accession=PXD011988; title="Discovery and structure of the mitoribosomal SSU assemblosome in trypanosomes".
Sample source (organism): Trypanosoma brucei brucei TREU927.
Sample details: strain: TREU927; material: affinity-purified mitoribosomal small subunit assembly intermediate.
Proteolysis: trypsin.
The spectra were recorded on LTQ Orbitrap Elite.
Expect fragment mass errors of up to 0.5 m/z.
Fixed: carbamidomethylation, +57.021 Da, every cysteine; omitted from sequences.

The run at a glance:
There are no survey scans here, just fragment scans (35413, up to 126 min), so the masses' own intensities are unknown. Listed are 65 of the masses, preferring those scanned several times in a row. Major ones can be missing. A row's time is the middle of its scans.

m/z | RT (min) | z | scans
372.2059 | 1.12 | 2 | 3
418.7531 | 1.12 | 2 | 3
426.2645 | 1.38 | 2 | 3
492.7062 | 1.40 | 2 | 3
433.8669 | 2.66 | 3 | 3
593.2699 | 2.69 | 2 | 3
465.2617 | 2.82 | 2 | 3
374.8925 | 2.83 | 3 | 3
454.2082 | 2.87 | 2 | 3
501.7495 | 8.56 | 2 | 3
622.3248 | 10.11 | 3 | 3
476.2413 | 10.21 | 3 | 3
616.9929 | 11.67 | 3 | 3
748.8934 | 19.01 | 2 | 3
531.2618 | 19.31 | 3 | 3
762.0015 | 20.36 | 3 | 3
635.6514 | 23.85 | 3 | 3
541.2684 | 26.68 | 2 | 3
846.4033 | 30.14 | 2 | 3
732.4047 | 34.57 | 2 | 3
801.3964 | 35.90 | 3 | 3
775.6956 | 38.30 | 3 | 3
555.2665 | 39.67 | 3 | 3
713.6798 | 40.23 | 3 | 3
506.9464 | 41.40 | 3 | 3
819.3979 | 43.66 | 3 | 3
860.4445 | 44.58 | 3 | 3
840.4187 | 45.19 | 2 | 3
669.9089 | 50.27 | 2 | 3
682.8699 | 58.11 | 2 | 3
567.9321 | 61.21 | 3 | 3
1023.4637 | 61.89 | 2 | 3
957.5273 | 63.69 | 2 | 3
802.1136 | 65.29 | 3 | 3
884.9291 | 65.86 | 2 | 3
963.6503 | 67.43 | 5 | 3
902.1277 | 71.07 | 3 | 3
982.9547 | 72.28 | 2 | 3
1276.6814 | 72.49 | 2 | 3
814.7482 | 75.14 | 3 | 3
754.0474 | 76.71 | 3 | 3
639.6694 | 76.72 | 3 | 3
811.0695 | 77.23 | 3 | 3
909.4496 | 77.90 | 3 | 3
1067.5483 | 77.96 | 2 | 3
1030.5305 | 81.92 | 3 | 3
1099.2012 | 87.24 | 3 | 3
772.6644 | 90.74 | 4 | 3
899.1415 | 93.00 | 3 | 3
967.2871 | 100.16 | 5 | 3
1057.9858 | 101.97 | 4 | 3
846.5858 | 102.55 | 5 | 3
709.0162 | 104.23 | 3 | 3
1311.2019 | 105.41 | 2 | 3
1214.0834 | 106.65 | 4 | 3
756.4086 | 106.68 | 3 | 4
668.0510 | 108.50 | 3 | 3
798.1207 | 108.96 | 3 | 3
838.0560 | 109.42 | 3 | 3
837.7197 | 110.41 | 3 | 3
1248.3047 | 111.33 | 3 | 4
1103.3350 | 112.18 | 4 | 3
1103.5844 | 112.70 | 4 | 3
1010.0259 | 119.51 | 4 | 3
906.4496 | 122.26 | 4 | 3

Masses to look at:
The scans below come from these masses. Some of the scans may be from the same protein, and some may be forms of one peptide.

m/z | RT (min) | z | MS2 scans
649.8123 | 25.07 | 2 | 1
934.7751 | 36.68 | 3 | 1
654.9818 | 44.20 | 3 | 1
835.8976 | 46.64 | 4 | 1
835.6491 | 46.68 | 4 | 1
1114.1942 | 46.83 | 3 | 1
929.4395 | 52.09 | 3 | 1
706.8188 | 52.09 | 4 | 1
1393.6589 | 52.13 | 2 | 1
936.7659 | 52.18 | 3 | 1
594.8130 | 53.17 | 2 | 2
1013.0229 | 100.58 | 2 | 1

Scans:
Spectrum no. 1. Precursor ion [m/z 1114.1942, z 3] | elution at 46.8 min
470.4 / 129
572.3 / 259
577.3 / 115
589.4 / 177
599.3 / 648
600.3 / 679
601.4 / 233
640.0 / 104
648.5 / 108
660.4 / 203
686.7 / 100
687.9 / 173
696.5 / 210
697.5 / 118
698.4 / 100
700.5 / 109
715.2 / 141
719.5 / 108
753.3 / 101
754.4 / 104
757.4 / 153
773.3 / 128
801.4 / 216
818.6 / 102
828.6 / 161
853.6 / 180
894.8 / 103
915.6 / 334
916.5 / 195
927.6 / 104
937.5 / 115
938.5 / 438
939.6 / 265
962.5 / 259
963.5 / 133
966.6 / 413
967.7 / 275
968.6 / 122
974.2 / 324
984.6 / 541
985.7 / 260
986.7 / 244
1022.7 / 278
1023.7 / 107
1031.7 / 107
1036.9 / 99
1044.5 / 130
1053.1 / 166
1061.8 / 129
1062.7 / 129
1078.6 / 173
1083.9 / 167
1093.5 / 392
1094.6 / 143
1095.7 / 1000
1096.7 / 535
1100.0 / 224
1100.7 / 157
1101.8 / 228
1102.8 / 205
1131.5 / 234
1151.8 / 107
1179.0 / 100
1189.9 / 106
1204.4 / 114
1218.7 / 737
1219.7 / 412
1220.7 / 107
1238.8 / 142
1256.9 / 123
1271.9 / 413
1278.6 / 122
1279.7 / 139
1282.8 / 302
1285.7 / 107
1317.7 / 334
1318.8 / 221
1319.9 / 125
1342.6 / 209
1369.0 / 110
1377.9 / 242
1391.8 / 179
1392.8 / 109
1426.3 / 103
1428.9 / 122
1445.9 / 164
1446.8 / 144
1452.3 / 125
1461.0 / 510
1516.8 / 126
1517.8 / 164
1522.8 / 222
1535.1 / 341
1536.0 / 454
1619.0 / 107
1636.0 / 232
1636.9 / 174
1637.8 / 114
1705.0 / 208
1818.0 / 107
Ranked matches:
1) RYEQAANEMGQLMLSTAQVSSESAGKGGGEPR as its M+1 isotope 0.80
2) RYEQAANEMGQLMLSTAQ(+0.98)VSSESAGKGGGEPR 0.10
Fragment assignments under the best match:
- y_6, 572.3
- b_4, 577.3
- b_11 2+, 640.0
- b_5, 648.5
- b_12 2+, 696.5
- y_7, 700.5
- b_6, 719.5
- y_8, 757.4
- b_14 2+, 818.6
- y_9, 828.6
- y_10, 915.6
- y_10 iso1, 916.5
- b_8, 962.5
- b_8 iso1, 963.5
- y_21 2+, 1031.7
- y_11, 1044.5
- b_19 2+, 1061.8
- b_9, 1093.5
- b_9 iso1, 1094.6
- y_22 2+, 1095.7
- y_12, 1131.5
- y_24 2+, 1189.9
- y_13, 1218.7
- y_13 iso1, 1219.7
- b_23 2+, 1256.9
- b_11, 1278.6
- y_14, 1317.7
- y_14 iso1, 1318.8
- b_12, 1391.8
- b_12 iso1, 1392.8
- y_16, 1516.8
- b_13, 1522.8
- b_30 2+, 1535.1
- y_19, 1818.0

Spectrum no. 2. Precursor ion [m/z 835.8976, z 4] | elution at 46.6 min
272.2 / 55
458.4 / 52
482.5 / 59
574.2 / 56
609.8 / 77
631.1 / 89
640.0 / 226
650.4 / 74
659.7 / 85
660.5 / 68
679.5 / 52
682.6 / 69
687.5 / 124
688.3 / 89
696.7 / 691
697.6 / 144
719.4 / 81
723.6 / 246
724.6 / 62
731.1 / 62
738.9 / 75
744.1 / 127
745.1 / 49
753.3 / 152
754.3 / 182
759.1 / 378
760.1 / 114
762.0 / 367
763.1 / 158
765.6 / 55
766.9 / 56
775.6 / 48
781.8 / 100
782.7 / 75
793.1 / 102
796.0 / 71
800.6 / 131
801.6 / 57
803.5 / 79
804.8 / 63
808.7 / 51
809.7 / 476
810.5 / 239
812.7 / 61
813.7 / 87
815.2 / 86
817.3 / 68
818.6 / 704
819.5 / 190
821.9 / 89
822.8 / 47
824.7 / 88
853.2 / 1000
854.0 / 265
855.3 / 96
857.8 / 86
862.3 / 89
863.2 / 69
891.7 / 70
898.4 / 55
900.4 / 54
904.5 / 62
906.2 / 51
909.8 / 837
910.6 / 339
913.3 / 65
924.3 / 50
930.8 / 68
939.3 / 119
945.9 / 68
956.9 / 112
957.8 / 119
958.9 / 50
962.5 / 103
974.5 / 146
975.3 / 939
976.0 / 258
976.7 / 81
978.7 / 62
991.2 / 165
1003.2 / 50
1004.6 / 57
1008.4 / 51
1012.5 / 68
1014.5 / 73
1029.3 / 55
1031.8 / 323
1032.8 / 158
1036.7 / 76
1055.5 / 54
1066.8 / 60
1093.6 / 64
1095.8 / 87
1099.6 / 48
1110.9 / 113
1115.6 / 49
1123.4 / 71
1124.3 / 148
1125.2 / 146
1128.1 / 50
Ranked matches:
1) RYEQAANEMGQLMLSTAQVSSESAGKGGGEPR as its M+1 isotope 0.60
2) RYEQAANEMGQLMLSTAQ(+0.98)VSSESAGKGGGEPR 0.30
Fragment assignments under the best match:
- y_2, 272.2
- b_11 2+, 640.0
- b_12 2+, 696.7
- b_6, 719.4
- y_15 2+, 723.6
- y_16 2+, 759.1
- b_13 2+, 762.0
- y_17 2+, 809.7
- b_14 2+, 818.6
- y_18 2+, 853.2
- y_19 2+, 909.8
- b_8, 962.5
- y_20 2+, 975.3
- y_21 2+, 1031.8
- b_9, 1093.6
- y_22 2+, 1095.8
- y_23 2+, 1124.3

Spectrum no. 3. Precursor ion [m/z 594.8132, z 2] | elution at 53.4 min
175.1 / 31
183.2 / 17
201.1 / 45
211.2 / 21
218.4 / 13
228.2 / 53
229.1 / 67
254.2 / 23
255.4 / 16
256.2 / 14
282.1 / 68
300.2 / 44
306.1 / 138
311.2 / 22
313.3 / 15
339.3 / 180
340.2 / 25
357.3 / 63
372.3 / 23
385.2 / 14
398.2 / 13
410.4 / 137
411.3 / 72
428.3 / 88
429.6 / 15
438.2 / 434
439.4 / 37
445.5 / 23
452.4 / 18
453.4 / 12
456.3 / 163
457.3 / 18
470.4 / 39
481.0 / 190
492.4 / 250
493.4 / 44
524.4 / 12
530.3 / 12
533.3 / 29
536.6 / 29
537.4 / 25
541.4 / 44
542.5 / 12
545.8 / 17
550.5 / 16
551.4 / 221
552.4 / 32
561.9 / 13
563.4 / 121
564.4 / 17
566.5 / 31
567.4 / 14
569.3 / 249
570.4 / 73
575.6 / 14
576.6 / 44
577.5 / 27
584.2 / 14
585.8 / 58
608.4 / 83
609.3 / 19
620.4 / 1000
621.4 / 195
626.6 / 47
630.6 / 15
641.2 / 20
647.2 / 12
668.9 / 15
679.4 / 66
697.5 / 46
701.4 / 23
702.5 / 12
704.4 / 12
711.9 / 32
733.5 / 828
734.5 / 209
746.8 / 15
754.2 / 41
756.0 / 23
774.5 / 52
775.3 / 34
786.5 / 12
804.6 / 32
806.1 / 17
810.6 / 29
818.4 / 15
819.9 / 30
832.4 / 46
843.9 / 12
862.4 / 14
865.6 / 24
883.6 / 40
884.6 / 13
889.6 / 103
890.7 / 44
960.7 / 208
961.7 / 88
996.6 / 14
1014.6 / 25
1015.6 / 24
Ranked matches:
1) EVAGVLGAWMR 0.99
Fragment assignments:
- y_1, 175.1
- a_2, 201.1
- b_2-H2O, 211.2
- b_2, 229.1
- b_3-H2O, 282.1
- b_3, 300.2
- y_2, 306.1
- b_4-H2O, 339.3
- b_4, 357.3
- a_5, 428.3
- b_5-H2O, 438.2
- b_5-H2O iso1, 439.4
- b_5, 456.3
- b_5 iso1, 457.3
- y_9 2+, 481.0
- y_3, 492.4
- y_3 iso1, 493.4
- b_6-H2O, 551.4
- b_6-H2O iso1, 552.4
- y_4, 563.4
- y_4 iso1, 564.4
- b_6, 569.3
- b_6 iso1, 570.4
- b_7-H2O, 608.4
- b_7-H2O iso1, 609.3
- y_5, 620.4
- y_5 iso1, 621.4
- b_7, 626.6
- b_8-H2O, 679.4
- b_8, 697.5
- y_6, 733.5
- y_6 iso1, 734.5
- y_7, 832.4
- b_9-H2O, 865.6
- b_9, 883.6
- b_9 iso1, 884.6
- y_8, 889.6
- y_8 iso1, 890.7
- y_9, 960.7
- y_9 iso1, 961.7
- b_10, 1014.6

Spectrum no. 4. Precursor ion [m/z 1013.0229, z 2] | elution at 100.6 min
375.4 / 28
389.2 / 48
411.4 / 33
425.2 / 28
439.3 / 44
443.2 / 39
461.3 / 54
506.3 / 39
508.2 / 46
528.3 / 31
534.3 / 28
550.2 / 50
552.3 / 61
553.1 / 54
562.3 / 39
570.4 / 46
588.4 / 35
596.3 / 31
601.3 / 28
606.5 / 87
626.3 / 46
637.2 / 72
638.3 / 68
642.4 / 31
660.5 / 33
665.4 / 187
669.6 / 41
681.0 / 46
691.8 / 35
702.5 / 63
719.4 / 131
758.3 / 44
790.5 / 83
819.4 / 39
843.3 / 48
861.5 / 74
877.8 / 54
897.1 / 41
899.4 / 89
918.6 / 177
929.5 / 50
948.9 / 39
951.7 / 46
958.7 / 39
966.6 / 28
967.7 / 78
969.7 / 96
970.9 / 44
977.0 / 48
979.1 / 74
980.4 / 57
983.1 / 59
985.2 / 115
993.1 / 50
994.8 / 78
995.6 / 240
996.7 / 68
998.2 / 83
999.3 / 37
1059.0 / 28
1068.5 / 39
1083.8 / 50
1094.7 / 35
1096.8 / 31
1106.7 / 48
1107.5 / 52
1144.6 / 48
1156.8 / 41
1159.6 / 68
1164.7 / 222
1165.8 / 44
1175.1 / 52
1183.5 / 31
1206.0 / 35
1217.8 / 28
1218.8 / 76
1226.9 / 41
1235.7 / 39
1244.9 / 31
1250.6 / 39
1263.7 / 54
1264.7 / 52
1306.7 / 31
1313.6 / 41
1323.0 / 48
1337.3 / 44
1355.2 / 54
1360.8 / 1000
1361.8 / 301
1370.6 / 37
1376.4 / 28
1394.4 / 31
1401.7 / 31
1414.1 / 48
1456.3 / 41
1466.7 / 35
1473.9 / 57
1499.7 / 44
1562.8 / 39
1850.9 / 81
Ranked matches:
1) DLYCLPVFVQALCSALR 0.99
Fragment assignments:
- b_4-H2O, 534.3
- b_4, 552.3
- y_5-H2O, 588.4
- y_5, 606.5
- b_5, 665.4
- y_6-NH3, 702.5
- y_6, 719.4
- y_7, 790.5
- b_7, 861.5
- y_15 2+, 899.4
- y_8, 918.6
- b_9, 1107.5
- y_10, 1164.7
- y_10 iso1, 1165.8
- b_10-NH3, 1218.8
- b_10, 1235.7
- y_11, 1263.7
- y_11 iso1, 1264.7
- b_11, 1306.7
- y_12, 1360.8
- y_12 iso1, 1361.8
- b_12-H2O, 1401.7
- y_13, 1473.9
- b_13-NH3, 1562.8
- b_16, 1850.9

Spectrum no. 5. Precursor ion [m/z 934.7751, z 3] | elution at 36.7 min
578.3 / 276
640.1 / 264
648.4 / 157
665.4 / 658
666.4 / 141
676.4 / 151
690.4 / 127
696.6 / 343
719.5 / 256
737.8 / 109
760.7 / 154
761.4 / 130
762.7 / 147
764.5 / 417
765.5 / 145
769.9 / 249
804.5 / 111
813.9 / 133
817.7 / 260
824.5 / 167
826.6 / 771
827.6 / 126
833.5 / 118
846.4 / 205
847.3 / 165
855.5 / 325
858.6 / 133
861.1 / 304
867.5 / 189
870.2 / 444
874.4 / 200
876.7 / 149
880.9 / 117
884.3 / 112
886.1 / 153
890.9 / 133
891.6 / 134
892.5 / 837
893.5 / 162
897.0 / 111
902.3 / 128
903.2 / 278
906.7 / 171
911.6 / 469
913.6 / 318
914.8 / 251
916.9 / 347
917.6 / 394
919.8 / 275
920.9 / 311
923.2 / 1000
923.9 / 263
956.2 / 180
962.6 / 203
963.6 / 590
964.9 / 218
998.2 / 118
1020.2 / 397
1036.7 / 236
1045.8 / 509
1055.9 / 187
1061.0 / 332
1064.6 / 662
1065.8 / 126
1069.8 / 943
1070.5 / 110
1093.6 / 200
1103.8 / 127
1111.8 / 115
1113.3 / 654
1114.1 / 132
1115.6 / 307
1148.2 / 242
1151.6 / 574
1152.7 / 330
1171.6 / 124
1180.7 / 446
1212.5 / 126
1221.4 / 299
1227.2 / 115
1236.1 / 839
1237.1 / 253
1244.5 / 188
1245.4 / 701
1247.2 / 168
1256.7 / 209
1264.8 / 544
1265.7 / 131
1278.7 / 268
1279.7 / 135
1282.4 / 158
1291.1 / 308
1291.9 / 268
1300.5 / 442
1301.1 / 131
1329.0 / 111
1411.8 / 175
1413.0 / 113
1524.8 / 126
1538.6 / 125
Ranked matches:
1) RYEQAANEMGQLM(+15.99)LSTAQVSSESAGK 0.95
Fragment assignments:
- y_6, 578.3
- b_11 2+, 640.1
- b_5, 648.4
- y_7, 665.4
- y_7 iso1, 666.4
- b_12 2+, 696.6
- b_6, 719.5
- y_8, 764.5
- y_8 iso1, 765.5
- b_13 2+, 769.9
- b_14 2+, 826.6
- b_7, 833.5
- y_17 2+, 855.5
- b_15 2+, 870.2
- y_9, 892.5
- y_9 iso1, 893.5
- y_18 2+ or b_16 2+, 920.9
- b_17 2+, 956.2
- y_10, 963.6
- b_18 2+, 1020.2
- y_11, 1064.6
- y_11 iso1, 1065.8
- b_19 2+, 1069.8
- b_9, 1093.6
- b_20 2+, 1113.3
- y_12, 1151.6
- y_12 iso1, 1152.7
- b_22 2+, 1221.4
- b_23 2+ or y_13, 1264.8
- b_11, 1278.7
- b_11 iso1, 1279.7
- b_24 2+, 1300.5
- y_14, 1411.8
- y_14 iso1, 1413.0
- y_15, 1524.8

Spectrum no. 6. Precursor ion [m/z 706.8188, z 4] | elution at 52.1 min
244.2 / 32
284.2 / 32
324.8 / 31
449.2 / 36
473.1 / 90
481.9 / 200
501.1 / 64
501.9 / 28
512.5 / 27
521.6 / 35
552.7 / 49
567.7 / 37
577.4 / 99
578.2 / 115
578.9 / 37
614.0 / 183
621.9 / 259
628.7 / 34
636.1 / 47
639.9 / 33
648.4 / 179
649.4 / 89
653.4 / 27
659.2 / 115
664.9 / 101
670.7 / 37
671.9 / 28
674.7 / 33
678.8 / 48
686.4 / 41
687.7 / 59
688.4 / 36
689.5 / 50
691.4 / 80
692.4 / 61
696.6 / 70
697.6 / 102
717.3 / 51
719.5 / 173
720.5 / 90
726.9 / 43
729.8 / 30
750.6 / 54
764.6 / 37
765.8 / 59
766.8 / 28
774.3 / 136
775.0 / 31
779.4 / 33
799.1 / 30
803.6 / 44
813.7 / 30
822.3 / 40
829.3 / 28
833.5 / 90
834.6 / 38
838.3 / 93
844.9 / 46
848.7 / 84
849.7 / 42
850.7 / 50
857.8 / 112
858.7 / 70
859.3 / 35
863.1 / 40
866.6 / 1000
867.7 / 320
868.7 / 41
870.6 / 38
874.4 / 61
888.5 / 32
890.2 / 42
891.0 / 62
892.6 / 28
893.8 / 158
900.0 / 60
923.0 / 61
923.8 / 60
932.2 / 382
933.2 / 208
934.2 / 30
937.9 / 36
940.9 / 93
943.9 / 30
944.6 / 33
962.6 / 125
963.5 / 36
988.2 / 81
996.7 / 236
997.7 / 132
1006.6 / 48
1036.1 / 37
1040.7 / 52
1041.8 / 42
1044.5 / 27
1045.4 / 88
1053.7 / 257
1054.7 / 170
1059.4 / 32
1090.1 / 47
Ranked matches: no confident match

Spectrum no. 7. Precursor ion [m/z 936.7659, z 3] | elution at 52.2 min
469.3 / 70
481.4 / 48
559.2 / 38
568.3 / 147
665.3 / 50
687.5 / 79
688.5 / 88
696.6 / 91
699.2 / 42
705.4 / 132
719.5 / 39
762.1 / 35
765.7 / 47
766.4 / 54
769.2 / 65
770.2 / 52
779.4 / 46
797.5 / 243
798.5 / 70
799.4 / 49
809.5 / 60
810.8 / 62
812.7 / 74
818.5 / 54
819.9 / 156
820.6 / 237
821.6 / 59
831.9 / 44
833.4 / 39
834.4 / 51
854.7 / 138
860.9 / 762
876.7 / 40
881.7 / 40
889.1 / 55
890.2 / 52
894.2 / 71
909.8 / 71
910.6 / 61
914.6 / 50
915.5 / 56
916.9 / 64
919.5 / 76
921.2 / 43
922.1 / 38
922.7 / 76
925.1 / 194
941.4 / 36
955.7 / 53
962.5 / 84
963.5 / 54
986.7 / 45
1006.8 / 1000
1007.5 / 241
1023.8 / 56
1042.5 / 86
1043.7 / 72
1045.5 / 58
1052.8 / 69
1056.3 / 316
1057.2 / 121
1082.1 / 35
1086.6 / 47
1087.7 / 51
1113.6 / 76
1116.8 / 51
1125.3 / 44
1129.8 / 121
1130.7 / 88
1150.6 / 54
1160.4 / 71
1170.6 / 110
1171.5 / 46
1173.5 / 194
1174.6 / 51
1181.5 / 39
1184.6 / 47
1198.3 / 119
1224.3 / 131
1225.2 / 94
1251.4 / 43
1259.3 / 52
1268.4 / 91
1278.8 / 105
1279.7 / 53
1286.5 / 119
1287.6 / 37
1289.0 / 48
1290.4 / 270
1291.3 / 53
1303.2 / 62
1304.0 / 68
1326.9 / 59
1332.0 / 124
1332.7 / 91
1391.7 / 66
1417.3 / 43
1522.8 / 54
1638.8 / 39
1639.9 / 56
Ranked matches: no confident match

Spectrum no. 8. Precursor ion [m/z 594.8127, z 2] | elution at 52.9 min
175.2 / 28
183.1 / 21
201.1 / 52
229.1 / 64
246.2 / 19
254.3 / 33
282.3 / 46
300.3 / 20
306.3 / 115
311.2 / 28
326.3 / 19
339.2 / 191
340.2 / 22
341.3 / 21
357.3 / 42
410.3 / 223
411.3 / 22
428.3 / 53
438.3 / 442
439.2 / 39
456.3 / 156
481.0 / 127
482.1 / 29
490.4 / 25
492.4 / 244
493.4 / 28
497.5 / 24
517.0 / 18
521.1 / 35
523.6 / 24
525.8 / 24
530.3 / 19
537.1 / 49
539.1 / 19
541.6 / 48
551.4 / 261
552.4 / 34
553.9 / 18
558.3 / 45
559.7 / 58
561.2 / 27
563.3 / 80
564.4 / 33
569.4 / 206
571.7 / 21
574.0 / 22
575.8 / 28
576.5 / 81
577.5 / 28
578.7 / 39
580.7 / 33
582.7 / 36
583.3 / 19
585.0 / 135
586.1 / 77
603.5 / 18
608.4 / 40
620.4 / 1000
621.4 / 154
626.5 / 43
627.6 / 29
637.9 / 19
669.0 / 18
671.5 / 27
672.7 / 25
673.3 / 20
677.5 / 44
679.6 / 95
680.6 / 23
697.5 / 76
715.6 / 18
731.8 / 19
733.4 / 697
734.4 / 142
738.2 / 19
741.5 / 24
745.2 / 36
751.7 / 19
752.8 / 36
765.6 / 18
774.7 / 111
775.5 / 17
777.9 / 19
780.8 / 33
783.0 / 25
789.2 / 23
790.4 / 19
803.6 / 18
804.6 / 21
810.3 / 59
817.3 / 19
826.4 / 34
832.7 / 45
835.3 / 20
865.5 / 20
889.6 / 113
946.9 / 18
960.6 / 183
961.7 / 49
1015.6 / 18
The same precursor as scan 3. Shared peaks include that scan's y_2, y_3, y_4, y_5, y_6, y_8, y_9 and y_9 2+.
Ranked matches:
1) EVAGVLGAWMR 0.99
Fragment assignments:
- y_1, 175.2
- a_2, 201.1
- b_3-H2O, 282.3
- b_3, 300.3
- y_2, 306.3
- b_4-H2O, 339.2
- b_4, 357.3
- a_5, 428.3
- b_5-H2O, 438.3
- b_5-H2O iso1, 439.2
- b_5, 456.3
- y_9 2+, 481.0
- y_3, 492.4
- y_3 iso1, 493.4
- b_6-H2O, 551.4
- b_6-H2O iso1, 552.4
- y_4, 563.3
- y_4 iso1, 564.4
- b_6, 569.4
- b_7-H2O, 608.4
- y_5, 620.4
- y_5 iso1, 621.4
- b_7, 626.5
- b_8-H2O, 679.6
- b_8-H2O iso1, 680.6
- b_8, 697.5
- y_6, 733.4
- y_6 iso1, 734.4
- b_9-H2O, 865.5
- y_8, 889.6
- y_9, 960.6
- y_9 iso1, 961.7

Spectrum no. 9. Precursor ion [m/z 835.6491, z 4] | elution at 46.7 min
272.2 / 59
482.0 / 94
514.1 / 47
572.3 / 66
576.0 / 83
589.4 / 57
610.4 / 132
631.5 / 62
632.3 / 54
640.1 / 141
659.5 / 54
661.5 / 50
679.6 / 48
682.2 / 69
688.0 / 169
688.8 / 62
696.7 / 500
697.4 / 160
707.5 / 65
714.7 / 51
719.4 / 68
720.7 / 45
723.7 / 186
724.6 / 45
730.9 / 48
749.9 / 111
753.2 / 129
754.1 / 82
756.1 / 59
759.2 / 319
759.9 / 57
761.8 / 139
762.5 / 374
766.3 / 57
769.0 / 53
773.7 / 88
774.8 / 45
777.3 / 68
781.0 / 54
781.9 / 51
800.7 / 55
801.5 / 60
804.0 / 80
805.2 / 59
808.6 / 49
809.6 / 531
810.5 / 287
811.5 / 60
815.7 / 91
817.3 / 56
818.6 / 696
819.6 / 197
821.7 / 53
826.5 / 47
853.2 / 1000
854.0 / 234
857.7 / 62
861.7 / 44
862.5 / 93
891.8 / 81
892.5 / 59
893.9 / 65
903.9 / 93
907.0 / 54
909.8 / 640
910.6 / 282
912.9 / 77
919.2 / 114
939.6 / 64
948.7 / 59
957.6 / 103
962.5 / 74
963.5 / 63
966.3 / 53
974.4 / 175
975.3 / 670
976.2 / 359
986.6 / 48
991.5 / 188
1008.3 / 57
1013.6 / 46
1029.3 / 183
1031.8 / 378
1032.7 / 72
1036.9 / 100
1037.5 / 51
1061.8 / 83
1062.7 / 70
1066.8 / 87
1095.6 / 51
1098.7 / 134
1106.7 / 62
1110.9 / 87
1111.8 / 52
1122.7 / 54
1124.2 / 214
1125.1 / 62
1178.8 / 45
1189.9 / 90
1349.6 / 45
Relative to scan 5, this peptide measures about 537.26 Da heavier. Shared peaks include scan 5's b_6, b_11 2+ and b_12 2+. Shifted by that mass, divided by the ion's charge: that scan's y_17 2+ to 1124.2 (y_23 2+ here).
Ranked matches:
1) RYEQAANEMGQLMLSTAQVSSESAGKGGGEPR 0.90
Fragment assignments:
- y_2, 272.2
- b_8 2+, 482.0
- y_6, 572.3
- b_10 2+, 576.0
- b_11 2+, 640.1
- b_12 2+, 696.7
- b_6, 719.4
- y_15 2+, 723.7
- y_23 3+ or y_16-H2O 2+, 749.9
- y_16 2+, 759.2
- b_13 2+, 761.8
- y_17 2+, 809.6
- b_14 2+, 818.6
- y_18 2+, 853.2
- y_19 2+, 909.8
- b_8, 962.5
- y_20 2+, 975.3
- y_21 2+, 1031.8
- b_19 2+ or y_31 3+, 1061.8
- y_22 2+, 1095.6
- y_23 2+, 1124.2
- y_24 2+, 1189.9

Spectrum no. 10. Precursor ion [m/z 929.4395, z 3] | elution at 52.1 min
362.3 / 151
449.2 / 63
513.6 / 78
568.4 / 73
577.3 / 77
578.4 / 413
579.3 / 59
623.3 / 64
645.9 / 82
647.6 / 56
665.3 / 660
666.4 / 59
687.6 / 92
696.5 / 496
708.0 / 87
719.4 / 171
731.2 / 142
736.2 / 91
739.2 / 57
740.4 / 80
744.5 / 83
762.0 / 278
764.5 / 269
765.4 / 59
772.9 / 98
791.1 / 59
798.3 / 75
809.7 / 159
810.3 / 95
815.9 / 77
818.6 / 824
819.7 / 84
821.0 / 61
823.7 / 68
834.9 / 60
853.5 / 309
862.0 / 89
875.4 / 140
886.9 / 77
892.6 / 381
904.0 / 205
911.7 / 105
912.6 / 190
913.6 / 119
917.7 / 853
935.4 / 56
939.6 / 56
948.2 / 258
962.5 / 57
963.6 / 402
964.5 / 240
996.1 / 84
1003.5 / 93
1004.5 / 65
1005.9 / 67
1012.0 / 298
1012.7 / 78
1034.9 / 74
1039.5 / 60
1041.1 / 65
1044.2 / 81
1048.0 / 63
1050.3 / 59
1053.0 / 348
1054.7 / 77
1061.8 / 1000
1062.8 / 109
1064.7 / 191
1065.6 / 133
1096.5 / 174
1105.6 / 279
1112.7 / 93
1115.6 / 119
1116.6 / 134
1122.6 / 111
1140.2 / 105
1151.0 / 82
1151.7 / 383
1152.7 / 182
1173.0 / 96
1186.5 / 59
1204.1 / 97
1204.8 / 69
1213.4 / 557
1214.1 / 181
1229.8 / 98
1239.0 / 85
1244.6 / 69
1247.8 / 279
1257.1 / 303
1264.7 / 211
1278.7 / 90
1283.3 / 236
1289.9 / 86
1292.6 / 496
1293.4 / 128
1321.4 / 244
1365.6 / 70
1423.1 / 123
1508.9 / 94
Compared with scan 5, this peptide measures about 16.01 Da lighter. The peaks in common include scan 5's b_12 2+, y_6, y_7, y_8, y_9, y_10, y_11 and y_12. Shifted by that mass, divided by the ion's charge: scan 5's b_13 2+ to 762.0, b_14 2+ to 818.6, b_15 2+ to 862.0, b_17 2+ to 948.2, b_18 2+ to 1012.0.
Ranked matches:
1) RYEQAANEMGQLMLSTAQVSSESAGK 0.99
Fragment assignments:
- y_4, 362.3
- b_3, 449.2
- b_4, 577.3
- y_6, 578.4
- y_6 iso1, 579.3
- y_7, 665.3
- y_7 iso1, 666.4
- b_12 2+, 696.5
- b_6, 719.4
- b_13 2+, 762.0
- y_8, 764.5
- y_8 iso1, 765.4
- b_14-H2O 2+, 809.7
- b_14 2+, 818.6
- b_15 2+, 862.0
- y_9, 892.6
- b_16 2+, 912.6
- b_17 2+, 948.2
- b_8, 962.5
- y_10, 963.6
- y_10 iso1, 964.5
- b_18 2+, 1012.0
- y_20 2+, 1034.9
- b_19 2+, 1061.8
- y_11, 1064.7
- a_10, 1122.6
- y_12, 1151.7
- y_12 iso1, 1152.7
- b_22 2+, 1213.4
- y_13-NH3 or b_23-H2O 2+, 1247.8
- y_13, 1264.7
- b_11, 1278.7
- b_24-H2O 2+, 1283.3
- b_24 2+, 1292.6
- y_15, 1508.9

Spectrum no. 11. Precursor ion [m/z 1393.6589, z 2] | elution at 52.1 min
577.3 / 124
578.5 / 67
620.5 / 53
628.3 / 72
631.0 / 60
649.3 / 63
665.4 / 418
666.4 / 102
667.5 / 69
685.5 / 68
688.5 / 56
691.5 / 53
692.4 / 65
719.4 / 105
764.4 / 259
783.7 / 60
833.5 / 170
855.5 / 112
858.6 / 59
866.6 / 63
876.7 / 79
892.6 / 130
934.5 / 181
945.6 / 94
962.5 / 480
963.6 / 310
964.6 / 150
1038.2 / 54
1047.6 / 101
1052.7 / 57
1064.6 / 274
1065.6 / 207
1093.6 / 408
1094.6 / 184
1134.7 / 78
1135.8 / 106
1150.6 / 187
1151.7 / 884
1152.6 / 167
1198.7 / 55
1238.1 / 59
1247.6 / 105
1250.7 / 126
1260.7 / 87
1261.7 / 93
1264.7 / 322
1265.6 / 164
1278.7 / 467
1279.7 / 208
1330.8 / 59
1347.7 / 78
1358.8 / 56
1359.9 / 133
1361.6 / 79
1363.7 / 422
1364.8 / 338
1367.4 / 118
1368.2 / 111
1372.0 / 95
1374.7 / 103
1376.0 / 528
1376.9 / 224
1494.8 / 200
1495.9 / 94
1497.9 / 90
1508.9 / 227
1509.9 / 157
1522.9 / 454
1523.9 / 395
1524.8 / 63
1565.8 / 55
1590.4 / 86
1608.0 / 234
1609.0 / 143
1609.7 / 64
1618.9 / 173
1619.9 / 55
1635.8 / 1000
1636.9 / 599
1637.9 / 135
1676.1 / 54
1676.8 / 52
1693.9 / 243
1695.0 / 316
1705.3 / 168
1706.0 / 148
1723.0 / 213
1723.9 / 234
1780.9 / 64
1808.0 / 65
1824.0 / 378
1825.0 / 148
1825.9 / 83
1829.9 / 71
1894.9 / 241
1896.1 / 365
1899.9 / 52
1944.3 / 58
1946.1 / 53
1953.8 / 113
The same neutral mass as scan 10, at another charge and at about the same time. Recurring here: that scan's y_7, y_8, y_9, y_10, y_11, y_12, y_13 and y_15.
Ranked matches:
1) RYEQAANEMGQLMLSTAQVSSESAGK 0.99
Fragment assignments:
- b_4, 577.3
- a_5, 620.5
- y_7, 665.4
- y_7 iso1, 666.4
- a_6, 691.5
- b_6, 719.4
- y_8, 764.4
- b_7, 833.5
- y_9, 892.6
- a_8, 934.5
- y_10-H2O or b_8-NH3, 945.6
- b_8, 962.5
- y_10, 963.6
- y_10 iso1, 964.6
- y_11-NH3, 1047.6
- y_11, 1064.6
- b_9, 1093.6
- b_9 iso1, 1094.6
- y_12-NH3, 1134.7
- b_10, 1150.6
- y_12, 1151.7
- y_12 iso1, 1152.6
- a_11, 1250.7
- b_11-H2O, 1260.7
- b_11-NH3, 1261.7
- y_13, 1264.7
- y_13 iso1, 1265.6
- b_11, 1278.7
- b_11 iso1, 1279.7
- a_12, 1363.7
- b_12-NH3, 1374.7
- a_13, 1494.8
- y_15, 1508.9
- y_15 iso1, 1509.9
- b_13, 1522.9
- b_13 iso1, 1523.9
- y_16-H2O or b_14-NH3, 1618.9
- b_14, 1635.8
- y_16, 1636.9
- y_16 iso1, 1637.9
- y_17-H2O, 1676.1
- y_17, 1693.9
- y_17 iso1, 1695.0
- b_15-NH3, 1706.0
- b_15, 1723.0
- b_15 iso1, 1723.9
- y_18-NH3, 1808.0
- b_16, 1824.0
- y_18, 1825.0
- y_18 iso1, 1825.9
- b_17, 1894.9

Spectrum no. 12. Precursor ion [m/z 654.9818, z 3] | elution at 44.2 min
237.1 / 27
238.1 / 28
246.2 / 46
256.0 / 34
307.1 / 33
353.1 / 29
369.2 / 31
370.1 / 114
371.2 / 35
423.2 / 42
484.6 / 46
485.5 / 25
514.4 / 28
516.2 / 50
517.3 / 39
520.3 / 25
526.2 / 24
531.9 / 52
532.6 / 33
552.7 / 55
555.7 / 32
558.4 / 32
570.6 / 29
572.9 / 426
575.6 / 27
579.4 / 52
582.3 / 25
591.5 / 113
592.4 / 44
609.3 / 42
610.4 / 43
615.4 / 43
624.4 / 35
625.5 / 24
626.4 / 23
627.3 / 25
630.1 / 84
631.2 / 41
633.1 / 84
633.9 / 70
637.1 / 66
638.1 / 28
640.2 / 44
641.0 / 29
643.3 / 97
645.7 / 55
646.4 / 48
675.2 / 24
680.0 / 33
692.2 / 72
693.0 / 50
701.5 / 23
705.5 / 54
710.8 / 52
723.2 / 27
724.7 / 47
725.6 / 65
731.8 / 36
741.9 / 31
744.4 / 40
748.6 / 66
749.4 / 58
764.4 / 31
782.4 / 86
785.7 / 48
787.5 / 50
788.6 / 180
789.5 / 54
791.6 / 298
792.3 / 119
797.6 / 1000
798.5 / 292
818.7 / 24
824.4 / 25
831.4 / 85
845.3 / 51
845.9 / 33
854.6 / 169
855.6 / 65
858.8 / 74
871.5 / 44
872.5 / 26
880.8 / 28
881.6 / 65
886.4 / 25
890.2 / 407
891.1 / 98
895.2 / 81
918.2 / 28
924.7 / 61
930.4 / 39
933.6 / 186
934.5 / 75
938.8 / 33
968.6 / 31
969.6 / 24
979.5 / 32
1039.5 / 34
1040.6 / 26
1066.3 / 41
Ranked matches:
1) PSANPLSDAAAHSEVFGHR 0.99
Fragment assignments:
- y_3, 369.2
- b_4, 370.1
- b_4 iso1, 371.2
- y_4, 516.2
- y_11 2+, 591.5
- y_5, 615.4
- y_6, 744.4
- b_8, 782.4
- y_15-H2O 2+, 788.6
- y_15 2+, 797.6
- y_7, 831.4
- y_16 2+, 854.6
- y_17 2+, 890.2
- b_18 2+, 895.2
- y_18 2+, 933.6
- y_8, 968.6
- y_8 iso1, 969.6
- y_9, 1039.5
- y_9 iso1, 1040.6

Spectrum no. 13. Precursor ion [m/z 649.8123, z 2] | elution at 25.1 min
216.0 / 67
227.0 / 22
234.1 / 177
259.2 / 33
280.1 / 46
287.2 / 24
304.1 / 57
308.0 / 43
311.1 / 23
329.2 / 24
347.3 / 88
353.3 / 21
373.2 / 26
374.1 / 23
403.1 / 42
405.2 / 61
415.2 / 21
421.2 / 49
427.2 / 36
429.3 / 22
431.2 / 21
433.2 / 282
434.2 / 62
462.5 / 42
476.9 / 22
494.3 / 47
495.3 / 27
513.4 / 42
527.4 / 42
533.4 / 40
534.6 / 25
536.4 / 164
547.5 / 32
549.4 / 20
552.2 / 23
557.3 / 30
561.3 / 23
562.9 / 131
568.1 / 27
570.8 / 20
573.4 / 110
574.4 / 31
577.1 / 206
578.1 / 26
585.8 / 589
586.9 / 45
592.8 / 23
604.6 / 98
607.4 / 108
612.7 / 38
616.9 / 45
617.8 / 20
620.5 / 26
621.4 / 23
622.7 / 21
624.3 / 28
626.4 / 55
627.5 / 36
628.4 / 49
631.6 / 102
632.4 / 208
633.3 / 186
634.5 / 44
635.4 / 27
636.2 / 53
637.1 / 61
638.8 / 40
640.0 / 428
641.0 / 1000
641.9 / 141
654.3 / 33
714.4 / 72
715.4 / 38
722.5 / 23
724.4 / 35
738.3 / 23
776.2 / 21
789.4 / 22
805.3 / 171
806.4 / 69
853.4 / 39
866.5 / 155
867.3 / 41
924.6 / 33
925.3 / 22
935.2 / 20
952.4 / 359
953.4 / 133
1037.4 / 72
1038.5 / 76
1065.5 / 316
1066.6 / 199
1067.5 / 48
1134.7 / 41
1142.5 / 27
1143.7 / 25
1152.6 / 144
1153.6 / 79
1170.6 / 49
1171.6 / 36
Ranked matches:
1) RFEPDCFISK 0.99
Fragment assignments:
- y_2, 234.1
- b_2-NH3, 287.2
- b_2, 304.1
- y_3-H2O, 329.2
- y_3, 347.3
- a_3, 405.2
- b_3-H2O, 415.2
- b_3, 433.2
- b_3 iso1, 434.2
- y_4, 494.3
- y_9-H2O 2+, 562.9
- b_9 2+, 577.1
- precursor-H2O 2+, 641.0
- y_5, 654.3
- b_6, 805.3
- b_6 iso1, 806.4
- y_7, 866.5
- y_7 iso1, 867.3
- b_7, 952.4
- b_7 iso1, 953.4
- b_8, 1065.5
- b_8 iso1, 1066.6
- y_9, 1142.5
- b_9, 1152.6
- b_9 iso1, 1153.6

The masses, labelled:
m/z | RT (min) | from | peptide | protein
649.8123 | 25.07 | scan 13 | RFEPDCFISK | Tb07.15M23.630
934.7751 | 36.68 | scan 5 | RYEQAANEMGQLM(+15.99)LSTAQVSSESAGK | Tb07.15M23.630
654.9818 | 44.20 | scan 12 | PSANPLSDAAAHSEVFGHR | Tb07.15M23.630
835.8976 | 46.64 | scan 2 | RYEQAANEMGQLMLSTAQVSSESAGKGGGEPR as its M+1 isotope (uncertain) | Tb07.15M23.630
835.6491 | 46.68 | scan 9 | RYEQAANEMGQLMLSTAQVSSESAGKGGGEPR | Tb07.15M23.630
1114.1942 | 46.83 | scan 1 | RYEQAANEMGQLMLSTAQVSSESAGKGGGEPR as its M+1 isotope (uncertain) | Tb07.15M23.630
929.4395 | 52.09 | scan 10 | RYEQAANEMGQLMLSTAQVSSESAGK | Tb07.15M23.630
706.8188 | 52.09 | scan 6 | not assigned | -
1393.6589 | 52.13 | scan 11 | RYEQAANEMGQLMLSTAQVSSESAGK | Tb07.15M23.630
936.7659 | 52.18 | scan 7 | not assigned | -
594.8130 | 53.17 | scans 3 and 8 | EVAGVLGAWMR | Tb07.15M23.630
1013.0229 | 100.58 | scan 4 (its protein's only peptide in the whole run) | DLYCLPVFVQALCSALR | Tb07.29K4.500 (rests on one peptide)

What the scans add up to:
- Scans 1, 2, 3, 5, 8, 9, 10, 11, 12 and 13: 5 peptides of AB hydrolase-1 domain-containing protein (Tb07.15M23.630, Q57Y49). These scans cover residues 276-294 and 316-368 of its 378 residues.